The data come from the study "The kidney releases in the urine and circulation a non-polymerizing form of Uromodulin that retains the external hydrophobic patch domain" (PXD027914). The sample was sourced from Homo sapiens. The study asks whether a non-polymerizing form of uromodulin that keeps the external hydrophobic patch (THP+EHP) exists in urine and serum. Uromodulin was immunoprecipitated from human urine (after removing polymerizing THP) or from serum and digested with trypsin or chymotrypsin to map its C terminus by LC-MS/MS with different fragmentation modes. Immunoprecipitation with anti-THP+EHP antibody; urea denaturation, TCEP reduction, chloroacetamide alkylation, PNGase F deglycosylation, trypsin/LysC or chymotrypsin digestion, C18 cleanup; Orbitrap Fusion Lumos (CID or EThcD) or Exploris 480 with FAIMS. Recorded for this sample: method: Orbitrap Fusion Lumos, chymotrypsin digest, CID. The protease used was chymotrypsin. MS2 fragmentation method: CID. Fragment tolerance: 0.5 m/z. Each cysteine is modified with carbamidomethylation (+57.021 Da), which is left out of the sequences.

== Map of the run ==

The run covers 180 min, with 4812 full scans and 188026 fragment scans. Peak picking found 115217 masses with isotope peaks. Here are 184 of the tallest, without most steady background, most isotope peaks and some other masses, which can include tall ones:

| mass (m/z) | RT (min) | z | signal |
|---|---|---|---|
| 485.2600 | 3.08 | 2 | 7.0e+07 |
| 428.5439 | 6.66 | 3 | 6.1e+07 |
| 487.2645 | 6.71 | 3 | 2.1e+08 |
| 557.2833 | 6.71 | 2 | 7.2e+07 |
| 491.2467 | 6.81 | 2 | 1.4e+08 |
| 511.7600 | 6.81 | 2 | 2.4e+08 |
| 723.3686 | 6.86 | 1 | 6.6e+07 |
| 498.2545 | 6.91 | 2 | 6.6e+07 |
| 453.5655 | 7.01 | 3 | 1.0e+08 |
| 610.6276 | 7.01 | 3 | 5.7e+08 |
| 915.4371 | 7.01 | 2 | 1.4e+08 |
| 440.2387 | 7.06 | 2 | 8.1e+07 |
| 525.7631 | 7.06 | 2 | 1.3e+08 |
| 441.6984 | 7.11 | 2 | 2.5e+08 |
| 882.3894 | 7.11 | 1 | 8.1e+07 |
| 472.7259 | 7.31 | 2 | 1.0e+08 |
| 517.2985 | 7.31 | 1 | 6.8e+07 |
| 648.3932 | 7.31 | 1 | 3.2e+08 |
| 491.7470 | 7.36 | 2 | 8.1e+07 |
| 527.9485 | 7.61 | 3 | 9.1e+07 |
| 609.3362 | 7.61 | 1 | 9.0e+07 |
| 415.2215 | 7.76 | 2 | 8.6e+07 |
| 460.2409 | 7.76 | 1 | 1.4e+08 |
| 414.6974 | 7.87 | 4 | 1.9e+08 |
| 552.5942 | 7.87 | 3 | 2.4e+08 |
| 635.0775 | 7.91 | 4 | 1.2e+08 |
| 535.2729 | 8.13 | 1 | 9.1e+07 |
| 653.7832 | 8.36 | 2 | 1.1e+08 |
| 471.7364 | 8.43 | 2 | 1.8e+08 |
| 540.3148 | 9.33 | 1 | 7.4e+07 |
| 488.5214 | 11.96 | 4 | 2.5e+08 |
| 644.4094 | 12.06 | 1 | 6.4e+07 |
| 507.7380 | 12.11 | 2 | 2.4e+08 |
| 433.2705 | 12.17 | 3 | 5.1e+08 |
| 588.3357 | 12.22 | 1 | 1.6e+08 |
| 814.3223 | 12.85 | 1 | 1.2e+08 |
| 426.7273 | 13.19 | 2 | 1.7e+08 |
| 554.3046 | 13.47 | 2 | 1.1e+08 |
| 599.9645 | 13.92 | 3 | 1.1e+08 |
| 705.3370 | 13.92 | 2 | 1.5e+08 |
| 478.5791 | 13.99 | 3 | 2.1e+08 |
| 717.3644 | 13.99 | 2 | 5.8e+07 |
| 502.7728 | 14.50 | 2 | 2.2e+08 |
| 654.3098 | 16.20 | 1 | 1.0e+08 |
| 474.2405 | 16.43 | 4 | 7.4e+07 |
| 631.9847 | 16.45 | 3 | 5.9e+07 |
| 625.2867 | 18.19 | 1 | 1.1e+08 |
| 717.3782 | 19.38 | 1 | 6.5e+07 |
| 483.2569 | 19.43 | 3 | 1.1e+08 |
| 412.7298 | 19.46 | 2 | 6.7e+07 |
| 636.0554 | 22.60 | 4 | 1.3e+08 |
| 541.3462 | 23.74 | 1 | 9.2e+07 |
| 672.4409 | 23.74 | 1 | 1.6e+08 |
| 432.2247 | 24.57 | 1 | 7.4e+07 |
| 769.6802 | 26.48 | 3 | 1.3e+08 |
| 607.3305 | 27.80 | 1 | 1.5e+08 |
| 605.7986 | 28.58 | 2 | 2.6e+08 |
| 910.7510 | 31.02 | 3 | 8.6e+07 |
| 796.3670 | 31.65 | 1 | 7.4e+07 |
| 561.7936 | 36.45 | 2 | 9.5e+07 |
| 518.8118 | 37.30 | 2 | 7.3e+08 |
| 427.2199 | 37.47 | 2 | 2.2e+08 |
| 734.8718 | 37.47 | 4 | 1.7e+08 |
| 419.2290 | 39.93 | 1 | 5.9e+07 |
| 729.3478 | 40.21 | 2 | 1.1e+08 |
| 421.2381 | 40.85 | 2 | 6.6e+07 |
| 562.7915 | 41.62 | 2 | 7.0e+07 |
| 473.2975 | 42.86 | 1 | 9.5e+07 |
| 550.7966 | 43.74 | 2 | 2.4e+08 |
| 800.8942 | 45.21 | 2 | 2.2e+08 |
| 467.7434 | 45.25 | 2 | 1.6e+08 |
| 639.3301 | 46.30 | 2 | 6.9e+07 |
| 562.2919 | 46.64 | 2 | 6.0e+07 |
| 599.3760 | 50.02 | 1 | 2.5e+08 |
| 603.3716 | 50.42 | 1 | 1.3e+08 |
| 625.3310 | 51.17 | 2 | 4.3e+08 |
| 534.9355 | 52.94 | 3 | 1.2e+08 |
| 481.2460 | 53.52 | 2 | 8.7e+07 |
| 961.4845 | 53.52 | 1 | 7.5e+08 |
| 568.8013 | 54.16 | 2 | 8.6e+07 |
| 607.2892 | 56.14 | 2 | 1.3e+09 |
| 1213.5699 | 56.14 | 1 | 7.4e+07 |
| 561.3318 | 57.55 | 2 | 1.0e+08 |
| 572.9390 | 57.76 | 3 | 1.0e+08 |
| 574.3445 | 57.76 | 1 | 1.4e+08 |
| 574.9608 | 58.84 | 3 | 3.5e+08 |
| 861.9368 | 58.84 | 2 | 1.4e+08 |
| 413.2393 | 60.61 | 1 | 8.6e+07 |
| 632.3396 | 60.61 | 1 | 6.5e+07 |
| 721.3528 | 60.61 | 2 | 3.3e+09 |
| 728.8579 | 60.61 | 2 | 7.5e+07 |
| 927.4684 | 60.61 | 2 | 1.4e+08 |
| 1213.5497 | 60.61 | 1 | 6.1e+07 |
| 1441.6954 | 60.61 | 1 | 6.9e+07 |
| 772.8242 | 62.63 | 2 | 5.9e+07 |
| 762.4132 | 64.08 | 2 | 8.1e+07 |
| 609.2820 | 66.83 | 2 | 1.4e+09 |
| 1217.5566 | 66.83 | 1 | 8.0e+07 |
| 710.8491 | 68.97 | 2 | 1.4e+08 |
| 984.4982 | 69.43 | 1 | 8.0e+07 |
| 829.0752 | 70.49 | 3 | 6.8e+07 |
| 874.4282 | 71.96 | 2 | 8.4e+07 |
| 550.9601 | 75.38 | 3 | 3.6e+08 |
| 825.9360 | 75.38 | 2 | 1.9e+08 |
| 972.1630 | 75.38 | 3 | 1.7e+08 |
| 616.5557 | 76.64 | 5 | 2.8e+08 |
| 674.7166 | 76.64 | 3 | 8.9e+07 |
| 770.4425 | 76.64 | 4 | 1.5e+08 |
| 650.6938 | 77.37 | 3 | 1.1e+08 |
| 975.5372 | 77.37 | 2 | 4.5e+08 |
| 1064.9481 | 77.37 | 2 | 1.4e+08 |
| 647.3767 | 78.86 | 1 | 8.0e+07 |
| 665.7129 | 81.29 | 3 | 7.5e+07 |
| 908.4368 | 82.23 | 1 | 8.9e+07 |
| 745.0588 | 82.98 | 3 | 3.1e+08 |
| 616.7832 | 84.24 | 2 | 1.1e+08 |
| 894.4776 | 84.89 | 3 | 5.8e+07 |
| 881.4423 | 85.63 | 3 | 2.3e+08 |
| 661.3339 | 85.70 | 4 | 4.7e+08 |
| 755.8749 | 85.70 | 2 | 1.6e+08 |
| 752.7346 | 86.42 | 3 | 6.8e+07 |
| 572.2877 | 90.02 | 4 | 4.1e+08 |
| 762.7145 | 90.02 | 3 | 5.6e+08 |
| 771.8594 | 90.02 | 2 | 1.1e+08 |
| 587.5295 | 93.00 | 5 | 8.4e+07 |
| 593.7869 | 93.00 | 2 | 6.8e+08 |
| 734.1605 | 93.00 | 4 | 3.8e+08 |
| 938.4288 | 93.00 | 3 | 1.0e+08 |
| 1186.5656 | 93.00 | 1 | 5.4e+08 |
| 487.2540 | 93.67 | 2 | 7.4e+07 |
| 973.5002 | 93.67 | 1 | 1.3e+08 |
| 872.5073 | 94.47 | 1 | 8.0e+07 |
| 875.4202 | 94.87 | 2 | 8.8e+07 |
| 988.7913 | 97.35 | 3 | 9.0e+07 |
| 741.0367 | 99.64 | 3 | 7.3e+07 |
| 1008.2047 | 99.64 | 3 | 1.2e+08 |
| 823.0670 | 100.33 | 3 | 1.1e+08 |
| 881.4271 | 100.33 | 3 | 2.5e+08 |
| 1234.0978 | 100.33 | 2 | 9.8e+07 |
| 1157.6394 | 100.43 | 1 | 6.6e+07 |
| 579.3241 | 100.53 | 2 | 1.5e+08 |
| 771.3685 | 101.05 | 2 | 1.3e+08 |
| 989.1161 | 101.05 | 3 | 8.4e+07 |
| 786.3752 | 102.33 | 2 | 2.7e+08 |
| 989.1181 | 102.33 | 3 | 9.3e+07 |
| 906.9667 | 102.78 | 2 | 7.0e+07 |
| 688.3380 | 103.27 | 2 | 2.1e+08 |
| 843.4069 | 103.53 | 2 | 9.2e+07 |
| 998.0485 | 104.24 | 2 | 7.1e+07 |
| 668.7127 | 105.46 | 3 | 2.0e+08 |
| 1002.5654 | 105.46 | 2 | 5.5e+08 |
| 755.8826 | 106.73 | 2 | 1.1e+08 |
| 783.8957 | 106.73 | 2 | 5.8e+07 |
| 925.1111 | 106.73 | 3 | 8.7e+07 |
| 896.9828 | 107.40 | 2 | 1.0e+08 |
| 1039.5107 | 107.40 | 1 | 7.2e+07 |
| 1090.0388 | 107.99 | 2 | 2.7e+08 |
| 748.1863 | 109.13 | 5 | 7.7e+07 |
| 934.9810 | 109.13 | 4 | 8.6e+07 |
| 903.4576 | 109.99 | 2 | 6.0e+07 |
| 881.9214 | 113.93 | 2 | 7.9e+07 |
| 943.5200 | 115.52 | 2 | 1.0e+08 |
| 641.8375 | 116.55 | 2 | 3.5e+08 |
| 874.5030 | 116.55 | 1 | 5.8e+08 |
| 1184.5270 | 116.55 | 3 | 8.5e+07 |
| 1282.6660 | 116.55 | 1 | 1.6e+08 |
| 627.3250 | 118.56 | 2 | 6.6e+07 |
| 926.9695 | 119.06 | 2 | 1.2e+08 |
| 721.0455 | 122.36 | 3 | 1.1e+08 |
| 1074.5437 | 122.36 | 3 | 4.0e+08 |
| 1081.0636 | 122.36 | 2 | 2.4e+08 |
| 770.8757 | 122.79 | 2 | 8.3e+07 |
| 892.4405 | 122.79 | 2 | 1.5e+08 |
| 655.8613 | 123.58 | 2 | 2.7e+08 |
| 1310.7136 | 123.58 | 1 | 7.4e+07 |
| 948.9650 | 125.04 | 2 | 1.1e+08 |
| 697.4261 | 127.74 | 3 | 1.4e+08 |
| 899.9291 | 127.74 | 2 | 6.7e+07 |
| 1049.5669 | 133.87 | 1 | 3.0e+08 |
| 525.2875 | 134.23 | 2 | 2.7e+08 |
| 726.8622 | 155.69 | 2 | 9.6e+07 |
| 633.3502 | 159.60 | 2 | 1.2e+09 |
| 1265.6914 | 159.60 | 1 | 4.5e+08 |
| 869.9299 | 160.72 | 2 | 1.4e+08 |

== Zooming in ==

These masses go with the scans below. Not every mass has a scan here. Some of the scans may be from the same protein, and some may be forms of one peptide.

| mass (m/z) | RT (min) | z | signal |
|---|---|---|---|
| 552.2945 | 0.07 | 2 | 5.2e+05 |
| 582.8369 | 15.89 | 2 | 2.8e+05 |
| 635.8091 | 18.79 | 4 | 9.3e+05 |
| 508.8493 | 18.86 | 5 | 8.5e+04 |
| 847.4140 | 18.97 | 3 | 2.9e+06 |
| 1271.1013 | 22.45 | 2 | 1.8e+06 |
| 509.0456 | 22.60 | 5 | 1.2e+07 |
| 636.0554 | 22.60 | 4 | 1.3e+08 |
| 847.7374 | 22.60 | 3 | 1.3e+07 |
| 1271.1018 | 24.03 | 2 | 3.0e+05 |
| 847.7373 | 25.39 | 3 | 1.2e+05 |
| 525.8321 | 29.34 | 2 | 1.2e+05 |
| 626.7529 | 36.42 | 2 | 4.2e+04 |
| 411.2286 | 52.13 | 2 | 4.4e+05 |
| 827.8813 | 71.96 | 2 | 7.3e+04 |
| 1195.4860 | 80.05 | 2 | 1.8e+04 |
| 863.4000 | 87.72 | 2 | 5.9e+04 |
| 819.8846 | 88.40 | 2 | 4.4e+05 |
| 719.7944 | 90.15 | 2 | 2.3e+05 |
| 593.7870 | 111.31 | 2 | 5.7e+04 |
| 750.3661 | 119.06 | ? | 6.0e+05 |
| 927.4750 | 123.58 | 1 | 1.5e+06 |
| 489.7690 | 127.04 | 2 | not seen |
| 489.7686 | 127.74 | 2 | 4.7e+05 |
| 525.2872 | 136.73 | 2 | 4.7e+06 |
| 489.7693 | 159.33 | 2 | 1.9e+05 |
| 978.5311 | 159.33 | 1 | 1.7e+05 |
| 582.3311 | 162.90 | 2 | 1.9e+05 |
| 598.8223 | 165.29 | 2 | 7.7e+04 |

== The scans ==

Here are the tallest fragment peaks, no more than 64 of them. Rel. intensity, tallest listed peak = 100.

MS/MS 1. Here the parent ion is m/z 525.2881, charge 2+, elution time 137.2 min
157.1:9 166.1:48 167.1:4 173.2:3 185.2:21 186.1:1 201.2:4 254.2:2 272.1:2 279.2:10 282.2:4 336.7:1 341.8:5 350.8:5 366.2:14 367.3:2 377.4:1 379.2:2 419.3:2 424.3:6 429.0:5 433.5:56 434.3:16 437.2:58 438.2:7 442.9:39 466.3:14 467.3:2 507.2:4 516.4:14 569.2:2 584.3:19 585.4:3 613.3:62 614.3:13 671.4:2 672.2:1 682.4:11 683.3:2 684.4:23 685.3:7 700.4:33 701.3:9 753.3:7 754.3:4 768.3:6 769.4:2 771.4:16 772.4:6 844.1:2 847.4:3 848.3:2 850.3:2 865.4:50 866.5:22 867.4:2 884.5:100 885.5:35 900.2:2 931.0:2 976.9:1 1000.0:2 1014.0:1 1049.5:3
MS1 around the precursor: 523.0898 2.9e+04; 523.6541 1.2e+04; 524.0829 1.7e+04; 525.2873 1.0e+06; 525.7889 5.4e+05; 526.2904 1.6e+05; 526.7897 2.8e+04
Possible sequences:
  AIPPSFASIF - 0.99
Protein: Immunoglobulin heavy constant mu (IGHM, P01871) (or a close relative)
Peak assignments: y1 at 166.1; y2 at 279.2; y3 at 366.2; y4 at 437.2; y5 at 584.3; y7 at 768.3; y8 at 865.4; b2 at 185.2; b3 at 282.2; b5 at 466.3; b6 at 613.3; b7 at 684.4; b8 at 771.4; b9 at 884.5; y4-H2O at 419.3; y8-H2O at 847.4; b8-H2O at 753.3; a2 at 157.1; a3 at 254.2; precursor-H2O^2 at 516.4; y3 isotope at 367.3; y4 isotope at 438.2; b5 isotope at 467.3; b6 isotope at 614.3; b7 isotope at 685.3; b8-H2O isotope at 754.3; y7 isotope at 769.4; b8 isotope at 772.4; y8-H2O isotope at 848.3; b9 isotope at 885.5

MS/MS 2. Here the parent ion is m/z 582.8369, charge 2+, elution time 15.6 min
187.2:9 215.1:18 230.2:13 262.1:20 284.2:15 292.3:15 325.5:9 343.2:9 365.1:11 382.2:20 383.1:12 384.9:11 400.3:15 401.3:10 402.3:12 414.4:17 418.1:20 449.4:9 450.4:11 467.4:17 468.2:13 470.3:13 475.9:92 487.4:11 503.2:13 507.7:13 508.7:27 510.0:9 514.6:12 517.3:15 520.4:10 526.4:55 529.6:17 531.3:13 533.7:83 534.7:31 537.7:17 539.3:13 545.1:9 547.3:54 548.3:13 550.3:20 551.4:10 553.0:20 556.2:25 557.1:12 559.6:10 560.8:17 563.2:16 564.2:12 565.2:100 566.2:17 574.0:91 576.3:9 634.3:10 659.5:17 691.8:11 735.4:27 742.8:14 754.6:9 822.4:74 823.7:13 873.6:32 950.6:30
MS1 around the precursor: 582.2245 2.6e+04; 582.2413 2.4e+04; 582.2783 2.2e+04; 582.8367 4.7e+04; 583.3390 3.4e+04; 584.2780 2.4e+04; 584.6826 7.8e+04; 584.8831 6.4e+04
Possible sequences:
  LTKSTKLTCL - 0.99
Protein: Immunoglobulin heavy constant mu (IGHM, P01871) (or a close relative)
Peak assignments: y2 at 292.3; y5 at 634.3; y6 at 735.4; y7 at 822.4; y8 at 950.6; y8^2 at 475.9; y9^2 at 526.4; b2 at 215.1; b3 at 343.2; b5 at 531.3; b6 at 659.5; b8 at 873.6; b7-H2O at 754.6; a2 at 187.2; a4 at 402.3; precursor-H2O^2 at 574.0

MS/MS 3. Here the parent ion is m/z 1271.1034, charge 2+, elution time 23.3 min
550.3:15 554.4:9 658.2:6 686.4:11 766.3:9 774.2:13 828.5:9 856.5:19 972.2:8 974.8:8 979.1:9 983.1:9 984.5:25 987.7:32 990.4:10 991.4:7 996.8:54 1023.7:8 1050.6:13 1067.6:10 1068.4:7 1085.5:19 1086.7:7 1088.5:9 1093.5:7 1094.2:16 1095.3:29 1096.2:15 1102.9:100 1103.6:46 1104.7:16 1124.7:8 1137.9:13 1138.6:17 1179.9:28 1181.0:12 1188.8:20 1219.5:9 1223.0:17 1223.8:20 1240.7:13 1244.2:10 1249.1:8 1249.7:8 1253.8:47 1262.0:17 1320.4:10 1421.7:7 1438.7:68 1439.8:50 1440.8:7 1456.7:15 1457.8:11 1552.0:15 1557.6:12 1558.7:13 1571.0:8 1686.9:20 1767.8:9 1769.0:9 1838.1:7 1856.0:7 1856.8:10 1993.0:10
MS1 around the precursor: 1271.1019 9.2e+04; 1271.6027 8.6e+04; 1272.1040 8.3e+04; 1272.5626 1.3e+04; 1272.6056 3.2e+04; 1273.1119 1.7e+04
Possible sequences:
  TRQNGEAVKTHTN(deam)ISESHPN(deam)ATF - 0.98
Protein: Immunoglobulin heavy constant mu (IGHM, P01871)
Peak assignments: y5 at 550.3; y7 at 774.2; y9 at 990.4; y10 at 1103.6; y13 at 1456.7; y14 at 1557.6; y17 at 1856.0; b6 at 686.4; b8 at 856.5; b9 at 984.5; b10 at 1085.5; b13 at 1438.7; b14 at 1552.0; b18^2 at 996.8; b20^2 at 1102.9; b22^2 at 1188.8; b10-H2O at 1067.6; b13-NH3 at 1421.7; b18-H2O^2 at 987.7; b20-H2O^2 at 1093.5; a6 at 658.2; a8 at 828.5; b16 or y16-NH3 at 1767.8; precursor-H2O^2 at 1262.0; y9 isotope at 991.4; y10 isotope at 1104.7; b13 isotope at 1439.8; y13 isotope at 1457.8; y14 isotope at 1558.7

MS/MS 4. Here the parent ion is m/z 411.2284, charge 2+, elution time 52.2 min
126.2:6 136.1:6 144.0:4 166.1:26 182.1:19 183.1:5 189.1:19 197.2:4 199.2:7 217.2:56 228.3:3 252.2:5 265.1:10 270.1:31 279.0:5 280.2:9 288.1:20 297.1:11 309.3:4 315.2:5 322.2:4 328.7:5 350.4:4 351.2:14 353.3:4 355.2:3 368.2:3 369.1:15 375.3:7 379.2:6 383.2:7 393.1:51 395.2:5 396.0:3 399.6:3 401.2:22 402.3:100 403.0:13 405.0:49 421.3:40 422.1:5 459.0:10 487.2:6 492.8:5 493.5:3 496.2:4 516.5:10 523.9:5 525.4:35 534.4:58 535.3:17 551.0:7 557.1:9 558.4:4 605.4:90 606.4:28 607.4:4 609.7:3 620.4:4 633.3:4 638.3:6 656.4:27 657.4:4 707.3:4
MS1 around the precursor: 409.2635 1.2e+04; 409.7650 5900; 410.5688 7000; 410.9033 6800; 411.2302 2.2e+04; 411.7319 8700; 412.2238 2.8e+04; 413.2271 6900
Possible sequences:
  DTAIRVF - 0.99
Protein: Immunoglobulin heavy constant mu (IGHM, P01871) (or a close relative)
Peak assignments: y1 at 166.1; y2 at 265.1; y3 at 421.3; y4 at 534.4; y5 at 605.4; b2 at 217.2; b3 at 288.1; b4 at 401.2; b6 at 656.4; b3-H2O at 270.1; b4-H2O at 383.2; b6-H2O at 638.3; a2 at 189.1; precursor-H2O^2 at 402.3; y4 isotope at 535.3; y5 isotope at 606.4; b6 isotope at 657.4

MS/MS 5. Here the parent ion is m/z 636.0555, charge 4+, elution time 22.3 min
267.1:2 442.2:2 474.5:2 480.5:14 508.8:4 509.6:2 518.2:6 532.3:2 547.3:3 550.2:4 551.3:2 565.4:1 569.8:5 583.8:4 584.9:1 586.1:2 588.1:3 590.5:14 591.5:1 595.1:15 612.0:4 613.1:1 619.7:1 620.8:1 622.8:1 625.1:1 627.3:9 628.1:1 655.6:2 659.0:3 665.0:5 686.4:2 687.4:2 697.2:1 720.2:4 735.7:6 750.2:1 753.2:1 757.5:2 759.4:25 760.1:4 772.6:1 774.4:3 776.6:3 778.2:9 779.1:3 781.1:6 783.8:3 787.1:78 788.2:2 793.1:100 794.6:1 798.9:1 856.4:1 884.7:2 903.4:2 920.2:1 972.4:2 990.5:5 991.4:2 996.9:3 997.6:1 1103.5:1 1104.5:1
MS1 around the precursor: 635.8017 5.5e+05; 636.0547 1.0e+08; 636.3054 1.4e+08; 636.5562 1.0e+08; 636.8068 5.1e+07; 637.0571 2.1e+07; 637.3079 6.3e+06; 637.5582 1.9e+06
Same neutral mass as scan 3, in a different charge state. Recurring here: that scan's y5, y7 and y9.
Possible sequences:
  TRQNGEAVKTHTN(deam)ISESHPN(deam)ATF - 0.85
  other - 0.15
Protein: Immunoglobulin heavy constant mu (IGHM, P01871)
Peak assignments: y2 at 267.1; y5 at 550.2; y7 at 774.4; y9 at 990.5; b7 at 757.5; b11^2 at 612.0; b14^2 at 776.6; b21^3 at 759.4; b22^3 at 793.1; y5-H2O at 532.3; b13^3 or y13-H2O^3 at 480.5; b22-H2O^3 or b22-NH3^3 at 787.1; y5 isotope at 551.3; y9 isotope at 991.4

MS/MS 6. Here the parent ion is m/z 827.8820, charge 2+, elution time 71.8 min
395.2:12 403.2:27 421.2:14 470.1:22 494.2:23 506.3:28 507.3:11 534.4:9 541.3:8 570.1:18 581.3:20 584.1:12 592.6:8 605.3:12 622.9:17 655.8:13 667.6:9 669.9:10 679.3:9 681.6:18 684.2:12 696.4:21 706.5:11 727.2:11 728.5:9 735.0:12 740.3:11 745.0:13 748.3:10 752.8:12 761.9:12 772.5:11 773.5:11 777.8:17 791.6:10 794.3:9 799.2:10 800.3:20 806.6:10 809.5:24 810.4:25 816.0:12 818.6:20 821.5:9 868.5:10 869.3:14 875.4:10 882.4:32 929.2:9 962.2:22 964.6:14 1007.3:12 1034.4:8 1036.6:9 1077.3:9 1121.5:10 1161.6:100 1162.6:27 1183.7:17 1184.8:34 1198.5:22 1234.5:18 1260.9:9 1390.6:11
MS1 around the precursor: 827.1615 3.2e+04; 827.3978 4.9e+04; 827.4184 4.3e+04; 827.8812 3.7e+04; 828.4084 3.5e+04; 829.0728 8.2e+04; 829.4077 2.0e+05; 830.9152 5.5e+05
Compared with scan 4, this peptide measures about 833.31 Da heavier. Recurring here: that scan's y3, y4 and y5. Moved by the same mass: that scan's b3 to 1121.5 (b10 here), b4 to 1234.5 (b11 here).
Possible sequences:
  SM(ox)CVPDQDTAIRVF - 0.99
Protein: Immunoglobulin heavy constant mu (IGHM, P01871) (or a close relative)
Peak assignments: y3 at 421.2; y4 at 534.4; y5 at 605.3; y6 at 706.5; y7 at 821.5; y10 at 1161.6; y10^2 at 581.3; b3 at 395.2; b4 at 494.2; b10 at 1121.5; b11 at 1234.5; b12 at 1390.6; y3-H2O at 403.2; y10 isotope at 1162.6

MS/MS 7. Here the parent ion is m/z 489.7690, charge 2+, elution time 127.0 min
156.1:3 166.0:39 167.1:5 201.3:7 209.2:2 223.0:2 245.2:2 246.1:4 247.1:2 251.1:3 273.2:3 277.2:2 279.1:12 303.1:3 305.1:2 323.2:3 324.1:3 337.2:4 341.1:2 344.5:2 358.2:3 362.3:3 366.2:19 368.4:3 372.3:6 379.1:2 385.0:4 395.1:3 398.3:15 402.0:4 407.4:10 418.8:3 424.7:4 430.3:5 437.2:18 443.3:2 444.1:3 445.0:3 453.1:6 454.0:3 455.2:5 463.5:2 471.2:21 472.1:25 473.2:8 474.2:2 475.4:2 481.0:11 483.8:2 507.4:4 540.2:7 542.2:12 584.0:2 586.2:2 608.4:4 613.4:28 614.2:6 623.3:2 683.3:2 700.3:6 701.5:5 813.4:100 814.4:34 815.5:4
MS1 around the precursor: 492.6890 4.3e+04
Relative to scan 1, the neutral mass is about 71.04 Da lighter. The peaks in common include that scan's y1, y2, y3 and y4. Moved by the same mass: scan 1's b5 to 395.1 (b4 here), b6 to 542.2 (b5 here), b7 to 613.4 (b6 here), b8 to 700.3 (b7 here), b9 to 813.4 (b8 here).
Possible sequences:
  IPPSFASIF - 0.99
Protein: Immunoglobulin heavy constant mu (IGHM, P01871) (or a close relative)
Peak assignments: y1 at 166.0; y2 at 279.1; y3 at 366.2; y4 at 437.2; b4 at 395.1; b5 at 542.2; b6 at 613.4; b7 at 700.3; b8 at 813.4; precursor-H2O^2 at 481.0; b6 isotope at 614.2; b8 isotope at 814.4

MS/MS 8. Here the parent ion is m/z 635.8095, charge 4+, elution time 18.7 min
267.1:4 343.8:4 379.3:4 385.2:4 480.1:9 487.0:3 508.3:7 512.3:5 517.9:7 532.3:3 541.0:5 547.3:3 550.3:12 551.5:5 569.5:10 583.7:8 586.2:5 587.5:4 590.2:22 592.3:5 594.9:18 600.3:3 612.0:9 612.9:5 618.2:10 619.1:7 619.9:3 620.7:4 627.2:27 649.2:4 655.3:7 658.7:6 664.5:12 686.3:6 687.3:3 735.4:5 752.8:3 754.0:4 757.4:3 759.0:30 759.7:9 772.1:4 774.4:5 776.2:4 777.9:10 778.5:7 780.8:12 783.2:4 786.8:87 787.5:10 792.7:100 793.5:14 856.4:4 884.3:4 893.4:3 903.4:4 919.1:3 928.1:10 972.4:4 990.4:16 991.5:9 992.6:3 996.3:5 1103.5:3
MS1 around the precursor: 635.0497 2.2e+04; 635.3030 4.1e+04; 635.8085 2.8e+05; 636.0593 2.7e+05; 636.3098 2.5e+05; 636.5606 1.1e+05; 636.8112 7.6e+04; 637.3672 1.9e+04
Compared with scan 3, the neutral mass is about 0.98 Da lighter. Recurring here: that scan's b6, b8, y5, y7, y9 and y10.
Possible sequences:
  TRQNGEAVKTHTNISESHPN(deam)ATF - 0.95
Protein: Immunoglobulin heavy constant mu (IGHM, P01871)
Peak assignments: y2 at 267.1; y5 at 550.3; y7 at 774.4; y8 at 903.4; y9 at 990.4; y10 at 1103.5; y17^2 at 928.1; b6 at 686.3; b7 at 757.4; b8 at 856.4; b11^2 at 612.0; b18^3 at 664.5; b21^3 at 759.0; b22^3 at 792.7; y5-H2O at 532.3; y9-H2O at 972.4; b13^3 or y13-H2O^3 at 480.1; y9 isotope at 991.5

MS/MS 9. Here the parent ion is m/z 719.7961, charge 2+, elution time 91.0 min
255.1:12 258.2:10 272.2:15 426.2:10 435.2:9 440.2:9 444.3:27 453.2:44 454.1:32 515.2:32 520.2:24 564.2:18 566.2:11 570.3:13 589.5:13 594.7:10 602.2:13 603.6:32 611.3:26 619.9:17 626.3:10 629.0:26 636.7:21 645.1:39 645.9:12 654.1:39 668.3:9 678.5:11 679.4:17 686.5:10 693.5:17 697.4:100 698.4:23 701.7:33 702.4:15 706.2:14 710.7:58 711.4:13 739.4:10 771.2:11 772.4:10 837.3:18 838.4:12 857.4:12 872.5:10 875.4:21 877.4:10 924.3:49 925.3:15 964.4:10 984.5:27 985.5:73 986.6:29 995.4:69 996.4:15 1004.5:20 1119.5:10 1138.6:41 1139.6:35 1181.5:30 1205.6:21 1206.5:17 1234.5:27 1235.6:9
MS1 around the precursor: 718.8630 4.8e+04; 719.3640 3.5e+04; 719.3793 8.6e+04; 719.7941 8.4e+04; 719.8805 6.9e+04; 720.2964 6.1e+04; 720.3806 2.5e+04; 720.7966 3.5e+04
Possible sequences:
  SAVGEASICEDDW - 0.99
Protein: Immunoglobulin heavy constant mu (IGHM, P01871)
Peak assignments: y3 at 435.2; y4 at 564.2; y6 at 837.3; y7 at 924.3; y8 at 995.4; y10 at 1181.5; b3 at 258.2; b5 at 444.3; b6 at 515.2; b7 at 602.2; b9 at 875.4; b10 at 1004.5; b11 at 1119.5; b12 at 1234.5; y5-H2O at 706.2; b5-H2O at 426.2; b8-H2O at 697.4; b9-H2O at 857.4; precursor-H2O^2 at 710.7; b8-H2O isotope at 698.4; y6 isotope at 838.4; y7 isotope at 925.3; y8 isotope at 996.4; b12 isotope at 1235.6

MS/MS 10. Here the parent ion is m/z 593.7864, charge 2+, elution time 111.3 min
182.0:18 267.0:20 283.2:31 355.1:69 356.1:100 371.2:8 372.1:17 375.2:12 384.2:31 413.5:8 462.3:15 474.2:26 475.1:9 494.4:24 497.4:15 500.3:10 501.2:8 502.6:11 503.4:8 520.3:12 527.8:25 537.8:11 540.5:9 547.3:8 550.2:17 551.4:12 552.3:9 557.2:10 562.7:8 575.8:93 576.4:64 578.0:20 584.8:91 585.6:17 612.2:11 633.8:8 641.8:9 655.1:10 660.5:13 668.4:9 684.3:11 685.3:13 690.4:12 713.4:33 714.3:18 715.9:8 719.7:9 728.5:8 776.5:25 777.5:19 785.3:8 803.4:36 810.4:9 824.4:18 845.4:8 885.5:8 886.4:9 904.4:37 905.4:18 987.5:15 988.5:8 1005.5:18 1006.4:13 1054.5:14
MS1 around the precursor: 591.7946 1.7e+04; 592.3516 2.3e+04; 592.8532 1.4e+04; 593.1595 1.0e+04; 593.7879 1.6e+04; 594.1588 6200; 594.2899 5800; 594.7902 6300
Possible sequences:
  TCLVTDLTTY - 0.99
Protein: Immunoglobulin heavy constant mu (IGHM, P01871) (or a close relative)
Peak assignments: y1 at 182.0; y2 at 283.2; y3 at 384.2; y4 at 497.4; y5 at 612.2; y6 at 713.4; b3 at 375.2; b4 at 474.2; b6 at 690.4; b7 at 803.4; b8 at 904.4; b9 at 1005.5; b5-H2O at 557.2; b7-H2O at 785.3; b8-H2O at 886.4; b9-H2O at 987.5; a5 at 547.3; precursor-H2O^2 at 584.8; b4 isotope at 475.1; y6 isotope at 714.3; b8 isotope at 905.4; b9 isotope at 1006.4

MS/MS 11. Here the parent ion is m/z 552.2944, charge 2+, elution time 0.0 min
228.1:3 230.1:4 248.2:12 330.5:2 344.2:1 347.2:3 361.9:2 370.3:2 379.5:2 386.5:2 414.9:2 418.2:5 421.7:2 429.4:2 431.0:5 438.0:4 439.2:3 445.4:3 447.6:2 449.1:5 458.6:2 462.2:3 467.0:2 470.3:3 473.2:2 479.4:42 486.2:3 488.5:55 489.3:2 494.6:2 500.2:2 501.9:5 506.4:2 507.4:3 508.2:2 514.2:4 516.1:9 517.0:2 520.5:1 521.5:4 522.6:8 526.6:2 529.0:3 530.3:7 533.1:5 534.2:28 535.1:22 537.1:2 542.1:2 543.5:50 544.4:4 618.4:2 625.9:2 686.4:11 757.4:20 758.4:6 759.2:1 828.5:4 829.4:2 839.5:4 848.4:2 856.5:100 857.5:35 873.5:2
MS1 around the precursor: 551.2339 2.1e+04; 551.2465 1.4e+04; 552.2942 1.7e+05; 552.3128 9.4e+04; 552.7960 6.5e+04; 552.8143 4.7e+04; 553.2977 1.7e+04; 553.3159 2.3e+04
Against scan 8, the neutral mass is about 1436.63 Da lighter. The peaks in common include scan 8's b6, b7 and b8.
Possible sequences:
  TRQNGEAVKT - 0.99
Protein: Immunoglobulin heavy constant mu (IGHM, P01871)
Peak assignments: y2 at 248.2; y3 at 347.2; y4 at 418.2; b6 at 686.4; b7 at 757.4; b8 at 856.5; y5-NH3 at 530.3; b8-NH3 at 839.5; precursor-H2O^2 at 543.5; b7 isotope at 758.4; b8 isotope at 857.5

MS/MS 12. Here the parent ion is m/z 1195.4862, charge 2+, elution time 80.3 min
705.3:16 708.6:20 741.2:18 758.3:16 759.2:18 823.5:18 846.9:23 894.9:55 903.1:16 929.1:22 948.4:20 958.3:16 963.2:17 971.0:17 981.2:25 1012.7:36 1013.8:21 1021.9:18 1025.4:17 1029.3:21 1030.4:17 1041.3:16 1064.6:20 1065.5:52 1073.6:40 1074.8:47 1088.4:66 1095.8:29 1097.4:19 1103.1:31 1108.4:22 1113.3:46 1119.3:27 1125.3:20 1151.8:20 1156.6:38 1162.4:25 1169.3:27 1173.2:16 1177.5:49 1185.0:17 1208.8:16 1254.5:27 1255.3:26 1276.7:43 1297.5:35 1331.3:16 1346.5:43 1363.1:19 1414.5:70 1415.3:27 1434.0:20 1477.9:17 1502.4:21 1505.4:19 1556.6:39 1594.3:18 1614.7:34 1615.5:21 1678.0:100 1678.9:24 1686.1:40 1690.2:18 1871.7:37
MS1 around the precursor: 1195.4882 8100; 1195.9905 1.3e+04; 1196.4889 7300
Possible sequences: unassigned

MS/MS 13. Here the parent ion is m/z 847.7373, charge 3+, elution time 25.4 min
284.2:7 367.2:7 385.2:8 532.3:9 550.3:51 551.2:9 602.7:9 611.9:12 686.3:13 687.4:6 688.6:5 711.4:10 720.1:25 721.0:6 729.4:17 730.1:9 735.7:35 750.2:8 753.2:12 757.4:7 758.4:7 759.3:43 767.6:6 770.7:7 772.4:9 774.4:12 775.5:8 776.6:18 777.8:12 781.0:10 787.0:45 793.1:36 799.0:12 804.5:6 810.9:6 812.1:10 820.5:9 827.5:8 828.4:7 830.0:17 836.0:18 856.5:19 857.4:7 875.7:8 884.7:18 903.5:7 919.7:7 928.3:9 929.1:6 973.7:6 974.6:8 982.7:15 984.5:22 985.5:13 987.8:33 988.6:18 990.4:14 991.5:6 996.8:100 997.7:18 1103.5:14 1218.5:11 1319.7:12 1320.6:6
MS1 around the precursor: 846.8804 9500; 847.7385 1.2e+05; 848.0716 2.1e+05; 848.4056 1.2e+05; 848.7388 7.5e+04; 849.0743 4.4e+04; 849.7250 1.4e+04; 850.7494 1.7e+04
Same neutral mass as scan 3, in a different charge state, but 2 min later. Shared peaks include scan 3's b6, b8, b9, b18^2, y5, y7, y9 and y10.
Possible sequences:
  TRQNGEAVKTHTN(deam)ISESHPN(deam)ATF - 0.95
Protein: Immunoglobulin heavy constant mu (IGHM, P01871)
Peak assignments: y5 at 550.3; y7 at 774.4; y8 at 903.5; y9 at 990.4; y10 at 1103.5; y11 at 1218.5; y12 at 1319.7; b6 at 686.3; b7 at 757.4; b8 at 856.5; b9 at 984.5; b11^2 at 611.9; b14^2 at 776.6; b16^2 at 884.7; b18^2 at 996.8; b20^3 at 735.7; b21^3 at 759.3; b22^3 at 793.1; y5-H2O at 532.3; b14-H2O^2 at 767.6; b15-H2O^2 at 810.9; b16-H2O^2 at 875.7; y17^2 or b17^2 at 928.3; y5 isotope at 551.2; b8 isotope at 857.4; b9 isotope at 985.5; y9 isotope at 991.5; y12 isotope at 1320.6

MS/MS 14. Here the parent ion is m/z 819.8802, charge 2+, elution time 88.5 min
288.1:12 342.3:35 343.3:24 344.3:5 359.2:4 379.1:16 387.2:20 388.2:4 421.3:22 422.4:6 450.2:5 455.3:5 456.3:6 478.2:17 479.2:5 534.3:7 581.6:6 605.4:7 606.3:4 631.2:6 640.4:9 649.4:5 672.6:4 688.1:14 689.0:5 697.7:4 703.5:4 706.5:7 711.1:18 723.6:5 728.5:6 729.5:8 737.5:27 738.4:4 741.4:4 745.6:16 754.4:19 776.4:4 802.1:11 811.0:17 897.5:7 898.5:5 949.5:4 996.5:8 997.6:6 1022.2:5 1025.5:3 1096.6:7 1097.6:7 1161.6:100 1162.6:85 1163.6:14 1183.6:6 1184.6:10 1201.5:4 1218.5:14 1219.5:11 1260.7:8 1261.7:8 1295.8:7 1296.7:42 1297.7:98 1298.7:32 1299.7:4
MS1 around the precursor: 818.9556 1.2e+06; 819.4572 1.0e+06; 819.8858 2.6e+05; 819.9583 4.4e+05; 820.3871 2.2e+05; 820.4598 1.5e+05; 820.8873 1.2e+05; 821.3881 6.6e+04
Compared with scan 6, the neutral mass is about 16.00 Da lighter. Shared peaks include that scan's y3, y4, y5, y6 and y10. Moved by the same mass: that scan's b3 to 379.1, b4 to 478.2, b11 to 1218.5.
Possible sequences:
  SMCVPDQDTAIRVF - 0.90
Protein: Immunoglobulin heavy constant mu (IGHM, P01871) (or a close relative)
Peak assignments: y3 at 421.3; y4 at 534.3; y5 at 605.4; y6 at 706.5; y8 at 949.5; y10 at 1161.6; y11 at 1260.7; y12^2 at 711.1; y13^2 at 776.4; b3 at 379.1; b4 at 478.2; b11 at 1218.5; b12^2 at 688.1; b13^2 at 737.5; b11-NH3 at 1201.5; a4 at 450.2; precursor-H2O^2 at 811.0; y3 isotope at 422.4; b4 isotope at 479.2; y10 isotope at 1162.6; b11 isotope at 1219.5

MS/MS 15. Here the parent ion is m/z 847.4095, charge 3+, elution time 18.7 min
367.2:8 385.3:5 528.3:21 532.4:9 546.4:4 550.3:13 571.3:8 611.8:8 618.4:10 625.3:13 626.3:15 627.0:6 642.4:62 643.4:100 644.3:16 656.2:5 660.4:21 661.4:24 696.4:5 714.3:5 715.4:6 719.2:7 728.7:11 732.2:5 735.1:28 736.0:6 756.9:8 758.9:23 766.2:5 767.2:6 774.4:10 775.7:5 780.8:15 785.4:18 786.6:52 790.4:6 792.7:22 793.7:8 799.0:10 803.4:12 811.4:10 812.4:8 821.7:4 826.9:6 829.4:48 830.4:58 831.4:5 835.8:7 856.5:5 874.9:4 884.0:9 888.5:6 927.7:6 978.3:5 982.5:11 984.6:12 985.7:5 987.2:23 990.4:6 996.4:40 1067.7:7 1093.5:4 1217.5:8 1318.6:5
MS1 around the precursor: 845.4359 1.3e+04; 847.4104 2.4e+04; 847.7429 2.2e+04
Same neutral mass as scan 8, in a different charge state and at about the same time. Shared peaks include that scan's b8, b11^2, b21^3, b22^3, y5, y7 and y9.
Possible sequences:
  TRQNGEAVKTHTNISESHPN(deam)ATF - 0.90
Protein: Immunoglobulin heavy constant mu (IGHM, P01871)
Peak assignments: y5 at 550.3; y7 at 774.4; y9 at 990.4; y11 at 1217.5; y12 at 1318.6; y13^2 at 728.7; b8 at 856.5; b9 at 984.6; b11^2 at 611.8; b18^2 at 996.4; b20^3 at 735.1; b21^3 at 758.9; b22^3 at 792.7; b10-H2O at 1067.7; b18-H2O^2 at 987.2; b9 isotope at 985.7

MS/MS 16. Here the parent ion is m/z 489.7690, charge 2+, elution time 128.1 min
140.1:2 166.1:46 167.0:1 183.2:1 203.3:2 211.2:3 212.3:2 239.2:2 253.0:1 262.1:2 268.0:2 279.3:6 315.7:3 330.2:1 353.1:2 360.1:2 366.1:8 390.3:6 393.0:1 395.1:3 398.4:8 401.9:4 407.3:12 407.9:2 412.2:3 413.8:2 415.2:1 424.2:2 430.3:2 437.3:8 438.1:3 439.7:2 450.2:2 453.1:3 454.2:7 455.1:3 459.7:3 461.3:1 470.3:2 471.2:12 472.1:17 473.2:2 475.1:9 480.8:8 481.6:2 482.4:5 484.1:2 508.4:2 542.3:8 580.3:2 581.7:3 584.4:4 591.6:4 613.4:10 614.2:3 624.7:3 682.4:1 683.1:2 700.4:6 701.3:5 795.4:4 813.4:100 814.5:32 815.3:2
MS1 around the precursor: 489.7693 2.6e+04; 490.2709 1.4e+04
The same precursor as scan 7. Recurring here: that scan's b5, b6, b7, b8, y1, y2, y3 and y4.
Possible sequences:
  IPPSFASIF - 0.99
Protein: Immunoglobulin heavy constant mu (IGHM, P01871) (or a close relative)
Peak assignments: y1 at 166.1; y2 at 279.3; y3 at 366.1; y4 at 437.3; y5 at 584.4; b2 at 211.2; b5 at 542.3; b6 at 613.4; b7 at 700.4; b8 at 813.4; b8-H2O at 795.4; precursor-H2O^2 at 480.8; b6 isotope at 614.2; b8 isotope at 814.5

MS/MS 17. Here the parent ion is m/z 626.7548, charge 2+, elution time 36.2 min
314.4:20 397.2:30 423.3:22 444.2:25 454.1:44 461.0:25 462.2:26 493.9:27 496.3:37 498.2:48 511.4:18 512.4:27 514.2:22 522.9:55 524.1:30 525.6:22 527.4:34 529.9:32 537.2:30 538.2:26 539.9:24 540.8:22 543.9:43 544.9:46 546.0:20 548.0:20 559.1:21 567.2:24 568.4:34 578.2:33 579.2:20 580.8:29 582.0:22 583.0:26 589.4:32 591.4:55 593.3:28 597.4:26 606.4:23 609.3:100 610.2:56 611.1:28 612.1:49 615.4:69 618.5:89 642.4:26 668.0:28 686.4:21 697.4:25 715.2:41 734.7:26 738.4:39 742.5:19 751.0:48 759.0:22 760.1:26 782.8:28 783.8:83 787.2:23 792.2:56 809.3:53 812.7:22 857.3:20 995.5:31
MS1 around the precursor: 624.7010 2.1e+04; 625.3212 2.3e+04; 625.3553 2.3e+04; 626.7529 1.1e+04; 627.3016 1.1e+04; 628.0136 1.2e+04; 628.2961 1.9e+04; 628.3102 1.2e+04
Compared with scan 9, the neutral mass is about 186.08 Da lighter. Shared peaks include scan 9's b5. Shifted by that mass: scan 9's y7 to 738.4 (y6 here), y8 to 809.3 (y7 here), y10 to 995.5 (y9 here).
Possible sequences:
  SAVGEASICEDD - 0.70
  other - 0.30
Protein: Immunoglobulin heavy constant mu (IGHM, P01871) (or a close relative), if the peptide is right
Peak assignments: y6 at 738.4; y7 at 809.3; y9 at 995.5; b5 at 444.2; b8-H2O at 697.4

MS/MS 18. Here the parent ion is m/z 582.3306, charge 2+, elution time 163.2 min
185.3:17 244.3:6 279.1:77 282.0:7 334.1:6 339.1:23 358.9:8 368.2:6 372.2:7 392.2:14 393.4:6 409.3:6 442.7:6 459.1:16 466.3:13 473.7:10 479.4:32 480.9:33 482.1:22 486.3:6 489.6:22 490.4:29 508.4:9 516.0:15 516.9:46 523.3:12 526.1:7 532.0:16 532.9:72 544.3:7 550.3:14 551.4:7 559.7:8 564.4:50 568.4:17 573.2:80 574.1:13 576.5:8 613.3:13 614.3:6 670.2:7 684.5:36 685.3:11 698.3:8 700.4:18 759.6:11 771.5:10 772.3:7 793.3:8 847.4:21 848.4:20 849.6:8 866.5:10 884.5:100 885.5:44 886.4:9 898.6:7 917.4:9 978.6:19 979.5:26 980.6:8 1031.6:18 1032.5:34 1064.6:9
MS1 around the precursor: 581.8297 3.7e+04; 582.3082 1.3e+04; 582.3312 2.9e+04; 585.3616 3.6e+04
Possible sequences:
  AIPPSFASIFL via the M+1 peak - 0.99
Protein: Immunoglobulin heavy constant mu (IGHM, P01871) (or a close relative)
Peak assignments: y2 at 279.1; y3 at 392.2; y4 at 479.4; y5 at 550.3; y9 at 978.6; b2 at 185.3; b5 at 466.3; b6 at 613.3; b7 at 684.5; b8 at 771.5; b9 at 884.5; b10 at 1031.6; b9-H2O at 866.5; precursor-H2O^2 at 573.2; b6 isotope at 614.3; b7 isotope at 685.3; b9 isotope at 885.5

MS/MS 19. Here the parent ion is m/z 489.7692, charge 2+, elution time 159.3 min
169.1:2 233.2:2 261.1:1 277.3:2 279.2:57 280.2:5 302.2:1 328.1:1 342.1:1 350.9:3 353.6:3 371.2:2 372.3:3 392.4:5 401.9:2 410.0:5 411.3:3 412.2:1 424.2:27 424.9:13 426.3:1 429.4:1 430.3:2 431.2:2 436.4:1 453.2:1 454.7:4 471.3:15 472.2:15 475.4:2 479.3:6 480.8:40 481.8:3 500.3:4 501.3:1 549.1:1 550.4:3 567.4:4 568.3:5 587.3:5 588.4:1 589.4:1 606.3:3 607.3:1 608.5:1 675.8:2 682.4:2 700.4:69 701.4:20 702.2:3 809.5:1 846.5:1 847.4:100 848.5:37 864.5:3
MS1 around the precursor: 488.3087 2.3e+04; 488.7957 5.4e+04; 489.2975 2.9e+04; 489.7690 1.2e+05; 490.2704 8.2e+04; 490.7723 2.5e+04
Possible sequences:
  PPSFASIFL - 0.99
Protein: Immunoglobulin heavy constant mu (IGHM, P01871) (or a close relative)
Peak assignments: y2 at 279.2; y3 at 392.4; y4 at 479.3; y5 at 550.4; b5 at 500.3; b6 at 587.3; b7 at 700.4; b8 at 847.4; b4-H2O at 411.3; b7-H2O at 682.4; precursor-H2O^2 at 480.8; b5 isotope at 501.3; b6 isotope at 588.4; b7 isotope at 701.4; b8 isotope at 848.5

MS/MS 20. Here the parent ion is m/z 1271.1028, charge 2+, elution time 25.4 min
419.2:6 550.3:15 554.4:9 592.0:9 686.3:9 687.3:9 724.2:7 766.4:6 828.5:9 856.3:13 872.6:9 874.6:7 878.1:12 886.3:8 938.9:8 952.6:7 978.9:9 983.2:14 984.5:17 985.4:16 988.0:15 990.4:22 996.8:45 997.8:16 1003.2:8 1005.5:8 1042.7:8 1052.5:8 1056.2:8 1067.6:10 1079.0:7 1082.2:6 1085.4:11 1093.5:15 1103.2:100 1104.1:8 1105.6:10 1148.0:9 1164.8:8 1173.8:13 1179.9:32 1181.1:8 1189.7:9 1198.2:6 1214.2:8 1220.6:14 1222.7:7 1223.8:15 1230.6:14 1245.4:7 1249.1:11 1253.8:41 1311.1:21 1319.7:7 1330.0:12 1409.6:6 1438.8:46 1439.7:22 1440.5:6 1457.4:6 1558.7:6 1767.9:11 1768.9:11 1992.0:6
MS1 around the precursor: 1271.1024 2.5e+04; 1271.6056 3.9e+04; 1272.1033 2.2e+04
Same neutral mass as scan 13, in a different charge state and at about the same time. The peaks in common include that scan's b6, b8, b9, b18^2, y5, y9 and y12.
Possible sequences:
  TRQNGEAVKTHTN(deam)ISESHPN(deam)ATF - 0.99
Protein: Immunoglobulin heavy constant mu (IGHM, P01871)
Peak assignments: y5 at 550.3; y9 at 990.4; y12 at 1319.7; y22^2 at 1220.6; b6 at 686.3; b8 at 856.3; b9 at 984.5; b11 at 1222.7; b13 at 1438.8; b16 at 1767.9; b18 at 1992.0; b18^2 at 996.8; y8-NH3 at 886.3; b10-H2O at 1067.6; a8 at 828.5; b10 or y10-H2O at 1085.4; b13 isotope at 1439.7; b16 isotope at 1768.9

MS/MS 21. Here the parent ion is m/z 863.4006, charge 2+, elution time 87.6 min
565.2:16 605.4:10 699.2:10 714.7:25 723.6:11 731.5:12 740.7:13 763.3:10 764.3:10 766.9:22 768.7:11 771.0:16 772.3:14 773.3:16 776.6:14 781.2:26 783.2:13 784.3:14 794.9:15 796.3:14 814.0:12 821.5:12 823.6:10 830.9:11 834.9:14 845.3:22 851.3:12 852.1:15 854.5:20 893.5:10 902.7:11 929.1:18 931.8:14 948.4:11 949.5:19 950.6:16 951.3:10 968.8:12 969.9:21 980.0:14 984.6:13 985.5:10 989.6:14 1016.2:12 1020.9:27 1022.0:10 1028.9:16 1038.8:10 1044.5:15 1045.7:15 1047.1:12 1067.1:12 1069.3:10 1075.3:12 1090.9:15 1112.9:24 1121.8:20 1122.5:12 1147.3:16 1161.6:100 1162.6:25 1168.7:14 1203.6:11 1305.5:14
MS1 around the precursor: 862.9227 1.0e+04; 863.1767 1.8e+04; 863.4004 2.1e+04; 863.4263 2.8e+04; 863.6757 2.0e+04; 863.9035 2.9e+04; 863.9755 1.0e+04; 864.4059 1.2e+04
Relative to scan 14, the neutral mass is about 87.04 Da heavier. The peaks in common include scan 14's y5, y8 and y10. Shifted by that mass: that scan's b4 to 565.2 (b5 here), b11 to 1305.5 (b12 here).
Possible sequences:
  SSMCVPDQDTAIRVF - 0.99
Protein: Immunoglobulin heavy constant mu (IGHM, P01871) (or a close relative)
Peak assignments: y5 at 605.4; y7 at 821.5; y8 at 949.5; y10 at 1161.6; b5 at 565.2; b12 at 1305.5; precursor-H2O^2 at 854.5; y10 isotope at 1162.6

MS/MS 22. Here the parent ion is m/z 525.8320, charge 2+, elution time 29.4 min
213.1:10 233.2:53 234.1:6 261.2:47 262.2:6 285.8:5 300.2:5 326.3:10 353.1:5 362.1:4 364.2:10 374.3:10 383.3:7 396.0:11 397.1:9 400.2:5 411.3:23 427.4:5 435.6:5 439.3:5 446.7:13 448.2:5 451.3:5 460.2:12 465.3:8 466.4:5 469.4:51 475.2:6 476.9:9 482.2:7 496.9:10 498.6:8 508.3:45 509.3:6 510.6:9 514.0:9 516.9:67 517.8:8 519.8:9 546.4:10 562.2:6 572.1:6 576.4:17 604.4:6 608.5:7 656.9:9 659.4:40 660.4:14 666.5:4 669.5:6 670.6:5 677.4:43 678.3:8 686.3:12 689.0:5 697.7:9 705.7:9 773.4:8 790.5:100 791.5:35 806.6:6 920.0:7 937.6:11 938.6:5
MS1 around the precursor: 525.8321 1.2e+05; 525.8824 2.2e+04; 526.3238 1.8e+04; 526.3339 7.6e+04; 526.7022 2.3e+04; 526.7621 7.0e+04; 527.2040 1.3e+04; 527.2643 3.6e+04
Possible sequences:
  IFLTKSTKL - 0.99
Protein: Immunoglobulin heavy constant mu (IGHM, P01871) (or a close relative)
Peak assignments: y4 at 448.2; y5 at 576.4; y6 at 677.4; y7 at 790.5; y7^2 at 396.0; y8 at 937.6; y8^2 at 469.4; b2 at 261.2; b3 at 374.3; b4 at 475.2; b7-H2O at 773.4; a2 at 233.2; precursor-H2O^2 at 516.9; y6 isotope at 678.3; y8 isotope at 938.6

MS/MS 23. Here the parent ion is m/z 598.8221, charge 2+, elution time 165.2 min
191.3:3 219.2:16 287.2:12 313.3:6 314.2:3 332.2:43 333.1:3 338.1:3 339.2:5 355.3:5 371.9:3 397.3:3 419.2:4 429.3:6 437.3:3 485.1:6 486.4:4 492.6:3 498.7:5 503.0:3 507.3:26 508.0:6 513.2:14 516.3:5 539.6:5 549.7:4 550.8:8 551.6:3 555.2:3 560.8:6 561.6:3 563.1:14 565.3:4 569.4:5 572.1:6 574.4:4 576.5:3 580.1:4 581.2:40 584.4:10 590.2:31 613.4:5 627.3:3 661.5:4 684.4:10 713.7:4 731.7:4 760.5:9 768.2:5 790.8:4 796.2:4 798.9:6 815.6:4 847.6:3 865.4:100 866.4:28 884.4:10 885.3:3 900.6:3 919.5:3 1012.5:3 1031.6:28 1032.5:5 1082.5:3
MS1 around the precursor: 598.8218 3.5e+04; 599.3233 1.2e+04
Relative to scan 1, the neutral mass is about 147.07 Da heavier. Shared peaks include that scan's y4, y5 and y8. Shifted by that mass: scan 1's b2 to 332.2 (b3 here), b3 to 429.3 (b4 here), b5 to 613.4 (b6 here), b6 to 760.5 (b7 here), b9 to 1031.6 (b10 here).
Possible sequences:
  FAIPPSFASIF - 0.99
Protein: Immunoglobulin heavy constant mu (IGHM, P01871) (or a close relative)
Peak assignments: y4 at 437.3; y5 at 584.4; y8 at 865.4; b2 at 219.2; b3 at 332.2; b4 at 429.3; b6 at 613.4; b7 at 760.5; b10 at 1031.6; y4-H2O at 419.2; y8-H2O at 847.6; b9-H2O at 900.6; a2 at 191.3; precursor-H2O^2 at 590.2; y8 isotope at 866.4; b10 isotope at 1032.5

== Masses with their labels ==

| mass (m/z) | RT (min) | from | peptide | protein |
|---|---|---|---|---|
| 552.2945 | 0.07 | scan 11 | TRQNGEAVKT | IGHM |
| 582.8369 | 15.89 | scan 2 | LTKSTKLTCL | IGHM (or a close relative) |
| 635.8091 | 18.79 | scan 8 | TRQNGEAVKTHTNISESHPN(deam)ATF | IGHM |
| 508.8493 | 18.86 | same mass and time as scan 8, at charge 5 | TRQNGEAVKTHTNISESHPN(deam)ATF | IGHM |
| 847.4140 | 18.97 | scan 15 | TRQNGEAVKTHTNISESHPN(deam)ATF | IGHM |
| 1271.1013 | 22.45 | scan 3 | TRQNGEAVKTHTN(deam)ISESHPN(deam)ATF | IGHM |
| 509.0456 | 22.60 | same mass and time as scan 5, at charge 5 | TRQNGEAVKTHTN(deam)ISESHPN(deam)ATF | IGHM |
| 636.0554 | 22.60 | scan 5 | TRQNGEAVKTHTN(deam)ISESHPN(deam)ATF | IGHM |
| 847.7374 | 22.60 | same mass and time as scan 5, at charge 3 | TRQNGEAVKTHTN(deam)ISESHPN(deam)ATF | IGHM |
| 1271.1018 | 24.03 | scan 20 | TRQNGEAVKTHTN(deam)ISESHPN(deam)ATF | IGHM |
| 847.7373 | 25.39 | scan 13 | TRQNGEAVKTHTN(deam)ISESHPN(deam)ATF | IGHM |
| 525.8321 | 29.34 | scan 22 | IFLTKSTKL | IGHM (or a close relative) |
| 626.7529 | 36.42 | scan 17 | SAVGEASICEDD (uncertain) | IGHM (or a close relative), if the peptide is right |
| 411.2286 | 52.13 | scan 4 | DTAIRVF | IGHM (or a close relative) |
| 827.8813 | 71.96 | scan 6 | SM(ox)CVPDQDTAIRVF | IGHM (or a close relative) |
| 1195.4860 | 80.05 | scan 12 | not assigned | - |
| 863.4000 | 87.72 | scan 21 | SSMCVPDQDTAIRVF | IGHM (or a close relative) |
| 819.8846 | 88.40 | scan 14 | SMCVPDQDTAIRVF | IGHM (or a close relative) |
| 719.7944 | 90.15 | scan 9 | SAVGEASICEDDW | IGHM |
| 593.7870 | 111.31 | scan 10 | TCLVTDLTTY | IGHM (or a close relative) |
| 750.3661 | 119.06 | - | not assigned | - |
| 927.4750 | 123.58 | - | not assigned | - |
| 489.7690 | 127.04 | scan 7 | IPPSFASIF | IGHM (or a close relative) |
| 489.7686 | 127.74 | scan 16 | IPPSFASIF | IGHM (or a close relative) |
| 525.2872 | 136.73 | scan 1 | AIPPSFASIF | IGHM (or a close relative) |
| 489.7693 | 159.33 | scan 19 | PPSFASIFL | IGHM (or a close relative) |
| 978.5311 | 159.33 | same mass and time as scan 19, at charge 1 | PPSFASIFL | IGHM (or a close relative) |
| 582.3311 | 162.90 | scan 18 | AIPPSFASIFL via the M+1 peak | IGHM (or a close relative) |
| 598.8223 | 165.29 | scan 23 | FAIPPSFASIF | IGHM (or a close relative) |

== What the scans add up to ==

- Scans 1, 2, 3, 4, 5, 6, 7, 8, 9, 10, 11, 13, 14, 15, 16, 18, 19, 20, 21, 22 and 23: 14 peptides of Immunoglobulin heavy constant mu (IGHM, P01871). These scans cover residues 211-252 and 260-295 of its 474 residues. 11 of the peptides could also come from a close relative. Scan 17 may belong here too.